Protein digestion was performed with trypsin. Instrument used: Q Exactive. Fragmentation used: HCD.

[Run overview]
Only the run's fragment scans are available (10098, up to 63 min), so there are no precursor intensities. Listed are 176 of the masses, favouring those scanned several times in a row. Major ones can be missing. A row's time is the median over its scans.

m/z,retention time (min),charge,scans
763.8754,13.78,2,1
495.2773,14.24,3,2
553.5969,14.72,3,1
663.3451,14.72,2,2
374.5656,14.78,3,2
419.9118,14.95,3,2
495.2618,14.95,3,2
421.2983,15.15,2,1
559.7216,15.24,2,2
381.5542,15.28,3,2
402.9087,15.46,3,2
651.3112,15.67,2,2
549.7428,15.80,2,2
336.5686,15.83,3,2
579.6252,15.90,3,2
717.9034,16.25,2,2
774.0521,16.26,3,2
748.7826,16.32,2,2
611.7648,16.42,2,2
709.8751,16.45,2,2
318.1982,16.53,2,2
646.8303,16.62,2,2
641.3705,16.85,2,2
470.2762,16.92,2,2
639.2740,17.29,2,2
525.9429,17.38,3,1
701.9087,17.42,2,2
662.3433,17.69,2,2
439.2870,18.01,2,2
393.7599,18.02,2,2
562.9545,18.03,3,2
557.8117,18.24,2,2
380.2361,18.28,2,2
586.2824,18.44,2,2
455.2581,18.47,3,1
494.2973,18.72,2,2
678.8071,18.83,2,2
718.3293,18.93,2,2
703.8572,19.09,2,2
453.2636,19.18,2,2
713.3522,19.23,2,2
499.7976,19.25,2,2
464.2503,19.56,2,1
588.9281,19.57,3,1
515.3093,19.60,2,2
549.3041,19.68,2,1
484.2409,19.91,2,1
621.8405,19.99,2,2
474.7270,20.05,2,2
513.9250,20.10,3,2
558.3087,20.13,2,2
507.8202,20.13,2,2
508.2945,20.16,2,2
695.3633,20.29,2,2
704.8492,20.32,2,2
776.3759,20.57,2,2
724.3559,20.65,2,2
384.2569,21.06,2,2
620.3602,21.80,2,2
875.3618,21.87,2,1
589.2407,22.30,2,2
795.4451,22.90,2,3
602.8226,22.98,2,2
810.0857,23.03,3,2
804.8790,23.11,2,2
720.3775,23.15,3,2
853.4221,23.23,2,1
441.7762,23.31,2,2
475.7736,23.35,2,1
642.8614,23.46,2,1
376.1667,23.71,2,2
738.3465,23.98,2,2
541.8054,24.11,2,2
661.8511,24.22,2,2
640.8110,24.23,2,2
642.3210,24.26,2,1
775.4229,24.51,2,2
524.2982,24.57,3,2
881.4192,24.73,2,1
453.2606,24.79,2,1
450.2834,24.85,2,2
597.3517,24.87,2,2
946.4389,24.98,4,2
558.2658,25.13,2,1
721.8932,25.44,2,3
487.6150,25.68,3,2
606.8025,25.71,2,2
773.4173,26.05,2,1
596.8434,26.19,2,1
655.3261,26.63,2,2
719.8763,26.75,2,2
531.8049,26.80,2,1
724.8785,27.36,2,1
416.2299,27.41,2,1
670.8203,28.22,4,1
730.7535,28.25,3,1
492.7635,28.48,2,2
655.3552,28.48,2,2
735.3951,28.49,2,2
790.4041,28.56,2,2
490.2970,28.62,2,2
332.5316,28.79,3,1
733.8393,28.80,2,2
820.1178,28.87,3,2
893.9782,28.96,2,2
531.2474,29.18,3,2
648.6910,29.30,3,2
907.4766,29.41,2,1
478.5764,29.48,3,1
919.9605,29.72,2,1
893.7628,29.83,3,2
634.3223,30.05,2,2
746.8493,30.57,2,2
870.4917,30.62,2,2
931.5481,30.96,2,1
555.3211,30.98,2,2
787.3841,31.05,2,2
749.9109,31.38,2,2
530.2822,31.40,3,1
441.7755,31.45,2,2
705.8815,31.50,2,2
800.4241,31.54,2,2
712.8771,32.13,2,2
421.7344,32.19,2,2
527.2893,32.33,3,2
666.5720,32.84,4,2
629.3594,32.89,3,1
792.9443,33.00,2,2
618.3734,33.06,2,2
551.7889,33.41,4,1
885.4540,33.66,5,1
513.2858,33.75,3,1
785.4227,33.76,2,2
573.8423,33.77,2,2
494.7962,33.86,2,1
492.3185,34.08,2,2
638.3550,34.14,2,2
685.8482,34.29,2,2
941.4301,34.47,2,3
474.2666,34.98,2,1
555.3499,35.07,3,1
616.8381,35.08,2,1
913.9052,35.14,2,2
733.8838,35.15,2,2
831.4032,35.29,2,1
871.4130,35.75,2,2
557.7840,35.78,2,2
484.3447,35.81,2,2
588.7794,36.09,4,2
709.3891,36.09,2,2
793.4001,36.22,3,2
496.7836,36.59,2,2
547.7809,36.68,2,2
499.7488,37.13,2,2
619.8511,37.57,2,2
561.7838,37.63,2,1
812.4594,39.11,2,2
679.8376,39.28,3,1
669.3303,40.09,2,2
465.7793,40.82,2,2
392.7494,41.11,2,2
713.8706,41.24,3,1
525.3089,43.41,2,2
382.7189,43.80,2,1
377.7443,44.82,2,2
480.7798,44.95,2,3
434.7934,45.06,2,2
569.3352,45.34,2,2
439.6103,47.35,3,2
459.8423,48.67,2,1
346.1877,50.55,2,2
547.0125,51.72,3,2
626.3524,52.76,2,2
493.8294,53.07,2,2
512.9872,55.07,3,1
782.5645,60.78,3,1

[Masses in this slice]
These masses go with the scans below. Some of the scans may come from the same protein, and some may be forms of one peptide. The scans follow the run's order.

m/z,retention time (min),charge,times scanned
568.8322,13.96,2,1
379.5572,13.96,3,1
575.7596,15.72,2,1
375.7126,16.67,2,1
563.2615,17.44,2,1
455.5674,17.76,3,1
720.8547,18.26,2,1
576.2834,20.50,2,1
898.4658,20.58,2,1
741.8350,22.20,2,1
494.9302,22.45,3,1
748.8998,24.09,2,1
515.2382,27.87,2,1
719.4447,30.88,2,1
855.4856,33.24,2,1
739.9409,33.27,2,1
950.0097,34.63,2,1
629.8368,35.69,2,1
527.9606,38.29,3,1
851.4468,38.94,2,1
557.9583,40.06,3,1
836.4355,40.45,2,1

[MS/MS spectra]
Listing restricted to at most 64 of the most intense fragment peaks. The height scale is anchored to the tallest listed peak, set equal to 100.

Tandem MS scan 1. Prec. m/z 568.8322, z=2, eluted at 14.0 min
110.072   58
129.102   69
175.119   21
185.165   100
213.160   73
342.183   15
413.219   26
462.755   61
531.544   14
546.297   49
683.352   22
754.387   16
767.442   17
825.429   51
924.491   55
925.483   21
Peptide: VIVAAHGNSLR (confidence 99%)
Fragment assignments:
- immonium H, 110.072
- y1, 175.119
- a2, 185.165
- b2, 213.160
- y6^2+, 342.183
- y8^2+, 413.219
- y9^2+, 462.755
- y5, 546.297
- y6, 683.352
- y7, 754.387
- y8, 825.429
- y9, 924.491

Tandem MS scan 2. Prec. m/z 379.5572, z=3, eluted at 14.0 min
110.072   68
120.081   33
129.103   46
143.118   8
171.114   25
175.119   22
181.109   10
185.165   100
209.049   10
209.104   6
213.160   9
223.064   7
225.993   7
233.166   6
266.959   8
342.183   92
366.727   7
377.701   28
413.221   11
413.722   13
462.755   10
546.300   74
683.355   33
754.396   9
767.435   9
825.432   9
Same neutral mass as scan 1, in a different charge state and at about the same time. The peaks in common include that scan's y1, y5, y6, y6^2+, y7, y8, y8^2+ and y9^2+.
Peptide: VIVAAHGNSLR (confidence 99%)
Fragment assignments:
- immonium H, 110.072
- int VA-28, 143.118
- int VA, 171.114
- y1, 175.119
- int AH-28, 181.109
- a2, 185.165
- int AH, 209.104
- b2, 213.160
- y6^2+, 342.183
- y7^2+, 377.701
- y8^2+, 413.221
- y9^2+, 462.755
- y5, 546.300
- y6, 683.355
- y7, 754.396
- y8, 825.432

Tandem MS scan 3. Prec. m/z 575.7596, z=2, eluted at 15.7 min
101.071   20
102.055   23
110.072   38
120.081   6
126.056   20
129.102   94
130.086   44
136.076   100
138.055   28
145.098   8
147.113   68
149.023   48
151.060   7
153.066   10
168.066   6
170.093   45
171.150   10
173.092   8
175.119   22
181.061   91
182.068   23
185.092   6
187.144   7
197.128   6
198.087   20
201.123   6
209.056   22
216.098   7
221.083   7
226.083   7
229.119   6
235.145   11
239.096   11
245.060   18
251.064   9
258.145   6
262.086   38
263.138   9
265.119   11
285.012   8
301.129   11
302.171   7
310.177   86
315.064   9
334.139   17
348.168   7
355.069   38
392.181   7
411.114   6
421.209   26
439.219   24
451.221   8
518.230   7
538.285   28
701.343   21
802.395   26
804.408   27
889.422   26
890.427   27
Peptide: no peptide assigned

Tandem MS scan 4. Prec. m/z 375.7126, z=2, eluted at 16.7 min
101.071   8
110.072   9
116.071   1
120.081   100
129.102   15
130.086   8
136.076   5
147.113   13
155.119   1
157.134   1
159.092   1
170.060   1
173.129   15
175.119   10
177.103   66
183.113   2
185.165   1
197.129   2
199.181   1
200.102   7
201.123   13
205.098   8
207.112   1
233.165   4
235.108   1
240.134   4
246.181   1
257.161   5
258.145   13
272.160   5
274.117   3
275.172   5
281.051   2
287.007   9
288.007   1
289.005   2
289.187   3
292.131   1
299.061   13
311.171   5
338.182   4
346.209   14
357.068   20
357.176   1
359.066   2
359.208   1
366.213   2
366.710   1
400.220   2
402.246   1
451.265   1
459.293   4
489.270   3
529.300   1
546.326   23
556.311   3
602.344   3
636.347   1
Peptide: GFSLAQK (confidence 95%)
Fragment assignments:
- immonium Q, 101.071
- immonium F, 120.081
- y1-18, 129.102
- y1-17, 130.086
- y1, 147.113
- int SL-28, 173.129
- a2, 177.103
- int SL-18, 183.113
- int AQ, 200.102
- int SL, 201.123
- b2, 205.098
- int FS-28, 207.112
- int FS, 235.108
- y2-18, 257.161
- y2-17, 258.145
- int SLA, 272.160
- b3-18, 274.117
- y2, 275.172
- b3, 292.131
- y3, 346.209
- p-18^2+, 366.710
- int SLAQ, 400.220
- y4, 459.293
- y5-17, 529.300
- y5, 546.326

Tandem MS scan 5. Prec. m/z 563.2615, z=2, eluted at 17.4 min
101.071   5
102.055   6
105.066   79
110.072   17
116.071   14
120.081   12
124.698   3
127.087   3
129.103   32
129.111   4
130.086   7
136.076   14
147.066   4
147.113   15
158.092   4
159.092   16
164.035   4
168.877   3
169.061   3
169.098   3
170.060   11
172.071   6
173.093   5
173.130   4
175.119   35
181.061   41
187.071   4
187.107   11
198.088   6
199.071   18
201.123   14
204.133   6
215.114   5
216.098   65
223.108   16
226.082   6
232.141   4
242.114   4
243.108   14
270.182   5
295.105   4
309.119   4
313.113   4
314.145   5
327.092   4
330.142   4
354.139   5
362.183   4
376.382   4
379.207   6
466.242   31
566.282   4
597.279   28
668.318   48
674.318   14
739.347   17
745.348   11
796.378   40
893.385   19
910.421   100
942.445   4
Peptide: SQNGAAMSFGR (confidence 99%)
Fragment assignments:
- immonium Q, 101.071
- immonium F, 120.081
- y1-17, 158.092
- int NG, 172.071
- y1, 175.119
- b2-18, 198.088
- b2-17, 199.071
- y2-17, 215.114
- b2, 216.098
- y2, 232.141
- int QN, 243.108
- b3-17, 313.113
- int NGAA, 314.145
- b3, 330.142
- y3-17, 362.183
- y3, 379.207
- y4, 466.242
- y5, 597.279
- y6, 668.318
- y7, 739.347
- y8, 796.378
- y9-17, 893.385
- y9, 910.421

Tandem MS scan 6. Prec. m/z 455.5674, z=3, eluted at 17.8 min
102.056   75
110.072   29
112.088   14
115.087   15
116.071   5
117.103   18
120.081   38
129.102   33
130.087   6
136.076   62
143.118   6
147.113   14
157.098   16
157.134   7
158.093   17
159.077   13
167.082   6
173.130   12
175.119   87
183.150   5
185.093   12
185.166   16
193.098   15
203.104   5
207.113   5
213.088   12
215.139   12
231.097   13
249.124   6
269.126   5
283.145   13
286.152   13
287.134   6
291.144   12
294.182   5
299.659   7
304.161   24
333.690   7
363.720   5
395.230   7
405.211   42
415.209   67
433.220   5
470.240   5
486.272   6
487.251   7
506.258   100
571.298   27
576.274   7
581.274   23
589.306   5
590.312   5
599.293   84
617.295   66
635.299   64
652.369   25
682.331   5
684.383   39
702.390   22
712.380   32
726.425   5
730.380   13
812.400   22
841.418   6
Peptide: EFRPSIETTER (confidence 99%)
Fragment assignments:
- a1, 102.056
- immonium R-17, 112.088
- immonium F, 120.081
- int PS-28, 157.098
- y1-17, 158.093
- int PS-18, 167.082
- y1, 175.119
- int PS, 185.093
- y3^2+, 203.104
- int ET-18, 213.088
- int ET, 231.097
- a2, 249.124
- y2-18, 286.152
- y2-17, 287.134
- y2, 304.161
- y3, 405.211
- b3-18, 415.209
- b3, 433.220
- y4, 506.258
- a5, 589.306
- b5-18, 599.293
- b5, 617.295
- y5, 635.299
- a6, 702.390
- b6-18, 712.380
- b6, 730.380
- b7-18, 841.418

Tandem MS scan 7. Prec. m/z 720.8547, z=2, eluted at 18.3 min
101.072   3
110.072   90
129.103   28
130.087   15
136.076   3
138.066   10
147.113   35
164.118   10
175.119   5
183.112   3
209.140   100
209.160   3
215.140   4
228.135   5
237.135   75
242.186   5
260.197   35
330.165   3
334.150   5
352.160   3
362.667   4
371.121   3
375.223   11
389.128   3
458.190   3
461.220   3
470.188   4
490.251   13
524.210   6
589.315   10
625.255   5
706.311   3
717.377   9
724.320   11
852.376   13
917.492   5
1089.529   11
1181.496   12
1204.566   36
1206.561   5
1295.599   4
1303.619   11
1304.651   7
Peptide: HVDGDTVQVDDLK (confidence 99%)
Fragment assignments:
- immonium Q, 101.072
- immonium H, 110.072
- y1-18, 129.103
- y1-17, 130.087
- y1, 147.113
- a2, 209.140
- int VQ, 228.135
- b2, 237.135
- y2-18, 242.186
- y2, 260.197
- b3-18, 334.150
- b3, 352.160
- b7^2+, 362.667
- y3, 375.223
- int DGDT, 389.128
- int QVDD, 458.190
- y4, 490.251
- b5, 524.210
- y5, 589.315
- b6, 625.255
- b7-18, 706.311
- y6, 717.377
- b7, 724.320
- b8, 852.376
- y8, 917.492
- y10, 1089.529
- b11, 1181.496
- y11, 1204.566
- y12, 1303.619

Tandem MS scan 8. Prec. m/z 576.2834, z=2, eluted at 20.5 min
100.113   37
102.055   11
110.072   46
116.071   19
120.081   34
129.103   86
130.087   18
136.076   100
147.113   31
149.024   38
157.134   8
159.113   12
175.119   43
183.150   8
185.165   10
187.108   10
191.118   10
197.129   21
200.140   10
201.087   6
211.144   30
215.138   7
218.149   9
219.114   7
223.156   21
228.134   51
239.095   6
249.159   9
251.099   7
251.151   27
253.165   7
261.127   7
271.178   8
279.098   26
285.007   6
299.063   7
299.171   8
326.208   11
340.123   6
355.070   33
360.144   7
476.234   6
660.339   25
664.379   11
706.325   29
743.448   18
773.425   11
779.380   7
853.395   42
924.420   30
Peptide: GGIAFETEEAK (confidence 99%)
Fragment assignments:
- immonium E, 102.055
- immonium F, 120.081
- y1-18, 129.103
- y1-17, 130.087
- y1, 147.113
- a3, 200.140
- y2, 218.149
- b3, 228.134
- a4, 271.178
- b4, 299.171
- y4, 476.234
- y6, 706.325
- y7, 853.395
- y8, 924.420

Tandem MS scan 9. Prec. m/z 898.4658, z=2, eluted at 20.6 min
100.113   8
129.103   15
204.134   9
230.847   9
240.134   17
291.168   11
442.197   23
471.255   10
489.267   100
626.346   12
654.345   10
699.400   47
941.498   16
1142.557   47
Peptide: [Gln->pyro-Glu]-QKSDIVSNGGQPLPTSGK (confidence 90%)
Fragment assignments:
- y1-18, 129.103
- y2, 204.134
- b2, 240.134
- y3, 291.168
- b4, 442.197
- y10^2+, 471.255
- y5, 489.267
- a6, 626.346
- b6, 654.345
- y7, 699.400
- y10, 941.498

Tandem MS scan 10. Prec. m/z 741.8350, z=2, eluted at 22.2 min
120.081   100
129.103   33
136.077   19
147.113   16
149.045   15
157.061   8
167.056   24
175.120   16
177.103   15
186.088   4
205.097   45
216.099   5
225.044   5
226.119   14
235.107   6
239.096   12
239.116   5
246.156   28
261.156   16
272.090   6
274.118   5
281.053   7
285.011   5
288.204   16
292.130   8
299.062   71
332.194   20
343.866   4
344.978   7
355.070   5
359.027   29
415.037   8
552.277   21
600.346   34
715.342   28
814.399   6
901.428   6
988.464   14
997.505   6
Peptide: FGSSNSSTYGYANK (confidence 90%)
Fragment assignments:
- immonium F, 120.081
- y1-18, 129.103
- immonium Y, 136.077
- y1, 147.113
- a2, 177.103
- int AN, 186.088
- b2, 205.097
- int YA, 235.107
- y2, 261.156
- b3-18, 274.118
- b3, 292.130
- y3, 332.194
- y5, 552.277
- y6, 715.342

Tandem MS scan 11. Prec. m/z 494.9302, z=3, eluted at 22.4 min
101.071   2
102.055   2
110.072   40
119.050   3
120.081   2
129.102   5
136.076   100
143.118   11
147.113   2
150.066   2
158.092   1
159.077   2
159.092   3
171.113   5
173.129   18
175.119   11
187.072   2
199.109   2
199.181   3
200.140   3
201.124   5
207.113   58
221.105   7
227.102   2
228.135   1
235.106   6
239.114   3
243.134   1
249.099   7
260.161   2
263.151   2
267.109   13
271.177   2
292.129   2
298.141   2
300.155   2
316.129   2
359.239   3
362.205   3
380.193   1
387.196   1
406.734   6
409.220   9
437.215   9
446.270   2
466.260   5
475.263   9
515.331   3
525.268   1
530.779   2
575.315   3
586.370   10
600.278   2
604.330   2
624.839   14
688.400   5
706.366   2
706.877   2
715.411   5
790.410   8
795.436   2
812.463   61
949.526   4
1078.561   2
Peptide: AYGIEHPEAGVALR (confidence 99%)
Fragment assignments:
- immonium E, 102.055
- immonium H, 110.072
- immonium Y, 136.076
- int GI-28, 143.118
- y1-17, 158.092
- int GI, 171.113
- y1, 175.119
- int PE-28, 199.109
- a2, 207.113
- int PE, 227.102
- int AGV, 228.135
- b2, 235.106
- int EH-28, 239.114
- int IE, 243.134
- int EH-18, 249.099
- int EH, 267.109
- y2-17, 271.177
- b3, 292.129
- int PEA, 298.141
- int GIE, 300.155
- y3, 359.239
- int IEH, 380.193
- y8^2+, 406.734
- int GIEH, 437.215
- y9-18^2+, 466.260
- y9^2+, 475.263
- y5, 515.331
- int PEAGVA, 525.268
- y10-18^2+, 530.779
- y6, 586.370
- y12^2+, 624.839
- y13^2+, 706.366
- y7, 715.411
- y8-17, 795.436
- y8, 812.463
- y9, 949.526
- y10, 1078.561

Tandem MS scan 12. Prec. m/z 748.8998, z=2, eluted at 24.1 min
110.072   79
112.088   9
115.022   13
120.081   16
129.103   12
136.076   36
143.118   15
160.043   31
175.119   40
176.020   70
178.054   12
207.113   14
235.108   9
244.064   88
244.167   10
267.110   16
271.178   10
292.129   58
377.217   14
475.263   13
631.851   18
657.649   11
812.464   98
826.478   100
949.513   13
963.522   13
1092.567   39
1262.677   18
Peptide: AYGIE[Methyl]HPEAGVALR (confidence 40%)
Fragment assignments:
- immonium H, 110.072
- immonium R-17, 112.088
- immonium Y, 136.076
- y1, 175.119
- a2, 207.113
- b2, 235.108
- y2-17, 271.178
- b3, 292.129
- y9^2+, 475.263
- y12^2+, 631.851
- y8, 812.464
- y9, 949.513
- y10, 1092.567
- y12, 1262.677

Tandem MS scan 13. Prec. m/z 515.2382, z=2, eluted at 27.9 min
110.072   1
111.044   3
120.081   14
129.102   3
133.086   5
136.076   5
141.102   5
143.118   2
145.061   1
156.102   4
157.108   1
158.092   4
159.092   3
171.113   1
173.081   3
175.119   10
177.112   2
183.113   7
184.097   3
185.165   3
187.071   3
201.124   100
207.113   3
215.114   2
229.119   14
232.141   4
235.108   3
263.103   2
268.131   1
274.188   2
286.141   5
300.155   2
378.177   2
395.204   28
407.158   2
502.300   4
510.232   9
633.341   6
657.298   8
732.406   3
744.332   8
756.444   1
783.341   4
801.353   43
Peptide: DIGSFDYGR (confidence 99%)
Fragment assignments:
- immonium F, 120.081
- immonium Y, 136.076
- int IG-28, 143.118
- int GS, 145.061
- y1-18, 157.108
- y1-17, 158.092
- int IG, 171.113
- y1, 175.119
- a2, 201.124
- int SF-28, 207.113
- y2-17, 215.114
- b2, 229.119
- y2, 232.141
- int SF, 235.108
- int FD, 263.103
- b3-18, 268.131
- b3, 286.141
- y3-17, 378.177
- y3, 395.204
- int GSFD, 407.158
- y4, 510.232
- y5, 657.298
- y6, 744.332
- y7-18, 783.341
- y7, 801.353

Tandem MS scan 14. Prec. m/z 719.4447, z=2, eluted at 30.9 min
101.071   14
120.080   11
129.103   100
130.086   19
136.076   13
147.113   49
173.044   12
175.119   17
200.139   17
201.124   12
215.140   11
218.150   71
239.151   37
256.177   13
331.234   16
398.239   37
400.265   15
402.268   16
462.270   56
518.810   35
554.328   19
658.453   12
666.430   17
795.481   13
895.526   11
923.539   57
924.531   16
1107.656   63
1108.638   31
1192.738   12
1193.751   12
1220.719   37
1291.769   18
Peptide: VRPSILEQIAIAK (confidence 99%)
Fragment assignments:
- immonium Q, 101.071
- y1-18, 129.103
- y1-17, 130.086
- y1, 147.113
- y2-18, 200.139
- y2-17, 201.124
- y2, 218.150
- b2-17, 239.151
- b2, 256.177
- y3, 331.234
- b7^2+, 398.239
- y4, 402.268
- b8^2+, 462.270
- b9^2+, 518.810
- b10^2+, 554.328
- b6, 666.430
- b7, 795.481
- b8, 923.539
- b10, 1107.656
- a11, 1192.738
- a11 13C, 1193.751
- b11, 1220.719
- b12, 1291.769

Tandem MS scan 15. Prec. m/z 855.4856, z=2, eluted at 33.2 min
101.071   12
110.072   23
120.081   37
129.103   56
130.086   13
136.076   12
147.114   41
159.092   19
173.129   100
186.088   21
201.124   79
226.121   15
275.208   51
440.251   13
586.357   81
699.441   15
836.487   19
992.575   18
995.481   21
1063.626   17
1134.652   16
Peptide: TVFDLAAGVHLPVDKK (confidence 99%)
Fragment assignments:
- immonium H, 110.072
- immonium F, 120.081
- y1-18, 129.103
- y1-17, 130.086
- y1, 147.114
- a2, 173.129
- b2, 201.124
- y2, 275.208
- int PVDK, 440.251
- y5, 586.357
- y6, 699.441
- y10, 1063.626
- y11, 1134.652

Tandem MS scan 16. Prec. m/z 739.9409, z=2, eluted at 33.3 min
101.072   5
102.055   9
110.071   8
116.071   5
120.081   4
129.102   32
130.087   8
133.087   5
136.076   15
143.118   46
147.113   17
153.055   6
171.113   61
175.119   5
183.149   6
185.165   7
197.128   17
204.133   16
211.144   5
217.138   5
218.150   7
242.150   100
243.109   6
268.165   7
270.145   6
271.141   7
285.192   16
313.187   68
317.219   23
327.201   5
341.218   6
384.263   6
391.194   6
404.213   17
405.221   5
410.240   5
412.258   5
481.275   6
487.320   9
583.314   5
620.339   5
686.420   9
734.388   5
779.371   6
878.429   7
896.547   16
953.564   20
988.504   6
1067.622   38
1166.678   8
Peptide: AVAAVNGPIAQAVLGK (confidence 99%)
Fragment assignments:
- immonium Q, 101.072
- y1-18, 129.102
- y1-17, 130.087
- a2, 143.118
- y1, 147.113
- b2, 171.113
- int PI-28, 183.149
- y2, 204.133
- int PI, 211.144
- b3, 242.150
- int GPI, 268.165
- int VNG, 271.141
- a4, 285.192
- b4, 313.187
- y3, 317.219
- int VAAV, 341.218
- a5, 384.263
- int PIAQ, 410.240
- b5, 412.258
- int PIAQA, 481.275
- y5, 487.320
- b7, 583.314
- y7, 686.420
- y9, 896.547
- y10, 953.564
- y11, 1067.622
- y12, 1166.678

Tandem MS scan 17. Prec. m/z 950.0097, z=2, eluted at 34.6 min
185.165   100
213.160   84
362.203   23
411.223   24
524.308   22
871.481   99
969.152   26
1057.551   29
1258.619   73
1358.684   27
Peptide: VIESLVNSGEPLGLEAGSK (confidence 90%)
Fragment assignments:
- a2, 185.165
- b2, 213.160
- y4, 362.203
- b4-18, 411.223
- b5-18, 524.308
- y9, 871.481
- y11, 1057.551
- y13, 1258.619

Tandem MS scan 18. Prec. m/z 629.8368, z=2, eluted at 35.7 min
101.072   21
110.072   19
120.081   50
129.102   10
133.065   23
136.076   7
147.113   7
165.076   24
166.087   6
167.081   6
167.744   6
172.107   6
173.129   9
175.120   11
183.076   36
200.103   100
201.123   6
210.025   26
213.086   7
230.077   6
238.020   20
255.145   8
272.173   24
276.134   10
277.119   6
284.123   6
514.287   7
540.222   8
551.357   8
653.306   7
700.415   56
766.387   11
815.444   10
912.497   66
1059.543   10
Peptide: AQFPDAPFIPR (confidence 99%)
Fragment assignments:
- immonium Q, 101.072
- immonium F, 120.081
- a2, 172.107
- y1, 175.120
- b2-17, 183.076
- b2, 200.103
- int PD, 213.086
- y2-17, 255.145
- y2, 272.173
- int QF, 276.134
- int PDA, 284.123
- y6, 700.415
- y7, 815.444
- y8, 912.497

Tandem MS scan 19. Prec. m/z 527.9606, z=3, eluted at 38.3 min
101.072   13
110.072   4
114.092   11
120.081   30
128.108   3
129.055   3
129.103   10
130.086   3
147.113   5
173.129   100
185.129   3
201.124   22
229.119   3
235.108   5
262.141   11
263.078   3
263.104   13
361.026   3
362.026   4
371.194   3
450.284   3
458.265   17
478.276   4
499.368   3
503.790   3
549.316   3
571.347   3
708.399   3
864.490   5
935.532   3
Compared with scan 15, the neutral mass is about 128.10 Da lighter. Recurring here: scan 15's b2 and y1. Moved by the same mass: scan 15's y5 to 458.265 (y4 here), y6 to 571.347 (y5 here), y10 to 935.532 (y9 here).
Peptide: TVFDLAAGVHLPVDK (confidence 99%)
Fragment assignments:
- immonium H, 110.072
- immonium F, 120.081
- y1-18, 129.103
- y1-17, 130.086
- y1, 147.113
- a2, 173.129
- int LA, 185.129
- b2, 201.124
- int DL, 229.119
- int FD-28, 235.108
- y2, 262.141
- int FD, 263.104
- int DLAA, 371.194
- y4, 458.265
- y10^2+, 503.790
- y5, 571.347
- y6, 708.399
- y8, 864.490
- y9, 935.532

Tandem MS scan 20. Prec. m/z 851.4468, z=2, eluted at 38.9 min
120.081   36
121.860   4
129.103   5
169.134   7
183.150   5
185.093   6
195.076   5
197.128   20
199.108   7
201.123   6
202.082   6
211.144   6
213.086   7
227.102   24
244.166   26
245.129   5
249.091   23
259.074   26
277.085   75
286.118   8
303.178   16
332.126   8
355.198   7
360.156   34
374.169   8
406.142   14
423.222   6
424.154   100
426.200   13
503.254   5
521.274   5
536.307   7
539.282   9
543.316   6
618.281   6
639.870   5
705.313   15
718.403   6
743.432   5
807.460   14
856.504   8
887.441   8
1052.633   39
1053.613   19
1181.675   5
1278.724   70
Peptide: not identified

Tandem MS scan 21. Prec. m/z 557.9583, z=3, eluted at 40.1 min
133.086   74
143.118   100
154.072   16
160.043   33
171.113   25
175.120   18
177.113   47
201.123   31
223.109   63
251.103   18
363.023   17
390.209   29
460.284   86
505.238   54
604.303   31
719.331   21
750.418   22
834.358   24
Peptide: AVDIVGIAVDDVDQSR (confidence 90%)
Fragment assignments:
- a2, 143.118
- b2, 171.113
- y1, 175.120
- y3, 390.209
- y4, 505.238
- y5, 604.303
- y6, 719.331
- y7, 834.358

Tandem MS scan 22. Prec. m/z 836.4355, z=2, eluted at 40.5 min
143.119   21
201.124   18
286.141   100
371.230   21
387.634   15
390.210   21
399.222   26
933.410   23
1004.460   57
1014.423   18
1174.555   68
Peptide: AVDIVGIAVDDVDQSR (confidence 90%)
Fragment assignments:
- a2, 143.119
- b3, 286.141
- a4, 371.230
- y3, 390.210
- b4, 399.222
- y8, 933.410
- y9, 1004.460
- y11, 1174.555

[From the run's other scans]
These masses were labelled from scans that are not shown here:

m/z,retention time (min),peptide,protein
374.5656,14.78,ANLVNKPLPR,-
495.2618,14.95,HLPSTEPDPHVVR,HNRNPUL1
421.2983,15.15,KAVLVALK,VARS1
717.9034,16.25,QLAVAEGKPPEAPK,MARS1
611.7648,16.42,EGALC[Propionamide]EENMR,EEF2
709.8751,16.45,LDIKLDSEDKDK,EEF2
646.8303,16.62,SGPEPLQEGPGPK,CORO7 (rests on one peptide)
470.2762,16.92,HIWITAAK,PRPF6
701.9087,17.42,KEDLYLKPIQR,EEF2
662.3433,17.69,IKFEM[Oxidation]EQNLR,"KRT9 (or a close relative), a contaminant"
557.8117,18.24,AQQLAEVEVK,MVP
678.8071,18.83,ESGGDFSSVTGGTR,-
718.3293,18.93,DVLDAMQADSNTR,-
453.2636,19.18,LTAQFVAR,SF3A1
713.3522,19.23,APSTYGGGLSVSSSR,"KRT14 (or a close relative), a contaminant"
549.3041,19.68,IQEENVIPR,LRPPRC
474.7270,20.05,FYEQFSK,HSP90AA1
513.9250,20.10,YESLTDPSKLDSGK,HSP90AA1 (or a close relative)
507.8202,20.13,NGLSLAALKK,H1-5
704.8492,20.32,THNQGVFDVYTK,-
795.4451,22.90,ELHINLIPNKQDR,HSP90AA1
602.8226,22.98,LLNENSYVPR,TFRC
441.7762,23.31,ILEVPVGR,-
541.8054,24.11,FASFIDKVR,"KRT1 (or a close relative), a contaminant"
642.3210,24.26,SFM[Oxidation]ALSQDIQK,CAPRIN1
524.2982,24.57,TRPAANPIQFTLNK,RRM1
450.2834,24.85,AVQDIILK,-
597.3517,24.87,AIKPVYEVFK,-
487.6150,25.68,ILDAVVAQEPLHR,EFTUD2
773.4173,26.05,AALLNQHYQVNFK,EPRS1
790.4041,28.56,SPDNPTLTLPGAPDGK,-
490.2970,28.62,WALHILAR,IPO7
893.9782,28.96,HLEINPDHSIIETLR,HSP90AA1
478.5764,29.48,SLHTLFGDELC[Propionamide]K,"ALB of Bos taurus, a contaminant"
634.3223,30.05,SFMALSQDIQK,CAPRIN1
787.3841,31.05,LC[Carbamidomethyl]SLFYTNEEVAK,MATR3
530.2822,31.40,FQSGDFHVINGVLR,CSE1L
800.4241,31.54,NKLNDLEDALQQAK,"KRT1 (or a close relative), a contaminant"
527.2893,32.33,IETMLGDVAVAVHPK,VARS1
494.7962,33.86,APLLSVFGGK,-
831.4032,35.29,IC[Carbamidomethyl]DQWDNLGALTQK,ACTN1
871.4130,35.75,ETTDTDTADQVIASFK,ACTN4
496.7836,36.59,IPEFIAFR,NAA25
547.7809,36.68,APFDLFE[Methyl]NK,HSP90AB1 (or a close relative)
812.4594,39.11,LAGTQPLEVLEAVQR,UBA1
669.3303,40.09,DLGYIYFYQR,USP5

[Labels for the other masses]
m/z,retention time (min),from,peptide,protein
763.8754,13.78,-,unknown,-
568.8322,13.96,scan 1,VIVAAHGNSLR,-
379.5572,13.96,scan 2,VIVAAHGNSLR,-
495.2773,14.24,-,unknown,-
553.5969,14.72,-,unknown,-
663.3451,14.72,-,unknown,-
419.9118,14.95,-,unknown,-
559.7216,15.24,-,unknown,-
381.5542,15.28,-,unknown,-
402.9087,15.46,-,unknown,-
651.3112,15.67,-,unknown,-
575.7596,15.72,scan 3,unknown,-
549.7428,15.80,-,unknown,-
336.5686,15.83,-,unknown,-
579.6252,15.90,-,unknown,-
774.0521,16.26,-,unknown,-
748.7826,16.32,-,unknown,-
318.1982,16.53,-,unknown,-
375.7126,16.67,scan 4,GFSLAQK,-
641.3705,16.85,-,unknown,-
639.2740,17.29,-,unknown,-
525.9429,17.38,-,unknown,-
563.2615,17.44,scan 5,SQNGAAMSFGR,-
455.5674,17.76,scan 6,EFRPSIETTER,-
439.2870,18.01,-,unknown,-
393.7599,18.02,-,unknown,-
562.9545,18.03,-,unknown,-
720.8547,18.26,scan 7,HVDGDTVQVDDLK,-
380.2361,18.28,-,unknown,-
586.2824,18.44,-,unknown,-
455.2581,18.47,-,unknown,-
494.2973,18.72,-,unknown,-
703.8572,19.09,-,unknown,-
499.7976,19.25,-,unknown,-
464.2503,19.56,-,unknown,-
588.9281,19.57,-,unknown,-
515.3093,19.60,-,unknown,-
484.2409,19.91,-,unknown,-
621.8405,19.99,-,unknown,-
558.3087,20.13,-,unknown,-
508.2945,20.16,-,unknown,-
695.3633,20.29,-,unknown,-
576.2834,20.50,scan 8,GGIAFETEEAK,-
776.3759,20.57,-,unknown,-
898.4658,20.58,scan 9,[Gln->pyro-Glu]-QKSDIVSNGGQPLPTSGK,-
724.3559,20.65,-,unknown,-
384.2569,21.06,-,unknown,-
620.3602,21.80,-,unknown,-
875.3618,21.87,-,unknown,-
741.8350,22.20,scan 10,FGSSNSSTYGYANK,-
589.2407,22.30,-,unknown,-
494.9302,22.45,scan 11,AYGIEHPEAGVALR,-
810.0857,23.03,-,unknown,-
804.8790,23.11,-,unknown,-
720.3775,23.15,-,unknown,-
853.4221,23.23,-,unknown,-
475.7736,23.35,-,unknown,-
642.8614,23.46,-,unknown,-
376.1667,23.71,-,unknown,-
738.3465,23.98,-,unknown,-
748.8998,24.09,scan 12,AYGIE[Methyl]HPEAGVALR (only a guess),-
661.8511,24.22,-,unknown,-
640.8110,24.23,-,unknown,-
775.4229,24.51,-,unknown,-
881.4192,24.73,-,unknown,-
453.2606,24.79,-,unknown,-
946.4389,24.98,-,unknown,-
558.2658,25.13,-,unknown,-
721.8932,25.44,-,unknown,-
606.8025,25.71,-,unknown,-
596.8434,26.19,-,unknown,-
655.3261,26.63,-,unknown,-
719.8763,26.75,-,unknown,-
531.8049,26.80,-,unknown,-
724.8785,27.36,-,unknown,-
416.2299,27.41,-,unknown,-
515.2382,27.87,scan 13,DIGSFDYGR,-
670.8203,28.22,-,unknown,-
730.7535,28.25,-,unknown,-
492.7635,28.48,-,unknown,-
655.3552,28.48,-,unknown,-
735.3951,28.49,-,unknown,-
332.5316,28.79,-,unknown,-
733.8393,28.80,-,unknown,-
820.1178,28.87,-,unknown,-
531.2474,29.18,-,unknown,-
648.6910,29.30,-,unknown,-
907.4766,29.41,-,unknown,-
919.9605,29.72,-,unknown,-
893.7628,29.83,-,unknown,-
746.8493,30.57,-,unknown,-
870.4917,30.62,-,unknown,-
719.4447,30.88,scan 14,VRPSILEQIAIAK,-
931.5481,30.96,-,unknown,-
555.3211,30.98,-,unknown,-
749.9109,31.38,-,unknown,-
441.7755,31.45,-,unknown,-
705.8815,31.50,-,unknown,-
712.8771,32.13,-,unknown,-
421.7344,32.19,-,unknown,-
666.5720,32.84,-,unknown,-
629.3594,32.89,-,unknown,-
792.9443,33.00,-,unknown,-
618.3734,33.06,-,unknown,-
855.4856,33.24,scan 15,TVFDLAAGVHLPVDKK,-
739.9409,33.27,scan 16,AVAAVNGPIAQAVLGK,-
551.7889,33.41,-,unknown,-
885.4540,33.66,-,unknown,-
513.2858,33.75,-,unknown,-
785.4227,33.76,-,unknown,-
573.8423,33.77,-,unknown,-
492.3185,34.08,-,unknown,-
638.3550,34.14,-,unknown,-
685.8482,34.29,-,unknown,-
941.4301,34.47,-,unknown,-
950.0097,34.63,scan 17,VIESLVNSGEPLGLEAGSK,-
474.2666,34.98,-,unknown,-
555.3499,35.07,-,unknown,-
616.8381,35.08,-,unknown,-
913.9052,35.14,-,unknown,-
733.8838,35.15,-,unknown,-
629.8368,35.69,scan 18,AQFPDAPFIPR,-
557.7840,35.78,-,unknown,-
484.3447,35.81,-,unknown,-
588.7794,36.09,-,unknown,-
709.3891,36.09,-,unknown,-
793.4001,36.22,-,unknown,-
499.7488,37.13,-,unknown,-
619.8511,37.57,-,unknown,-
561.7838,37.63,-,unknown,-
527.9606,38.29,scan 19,TVFDLAAGVHLPVDK,-
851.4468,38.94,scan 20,unknown,-
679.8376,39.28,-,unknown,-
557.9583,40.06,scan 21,AVDIVGIAVDDVDQSR,-
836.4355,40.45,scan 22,AVDIVGIAVDDVDQSR,-
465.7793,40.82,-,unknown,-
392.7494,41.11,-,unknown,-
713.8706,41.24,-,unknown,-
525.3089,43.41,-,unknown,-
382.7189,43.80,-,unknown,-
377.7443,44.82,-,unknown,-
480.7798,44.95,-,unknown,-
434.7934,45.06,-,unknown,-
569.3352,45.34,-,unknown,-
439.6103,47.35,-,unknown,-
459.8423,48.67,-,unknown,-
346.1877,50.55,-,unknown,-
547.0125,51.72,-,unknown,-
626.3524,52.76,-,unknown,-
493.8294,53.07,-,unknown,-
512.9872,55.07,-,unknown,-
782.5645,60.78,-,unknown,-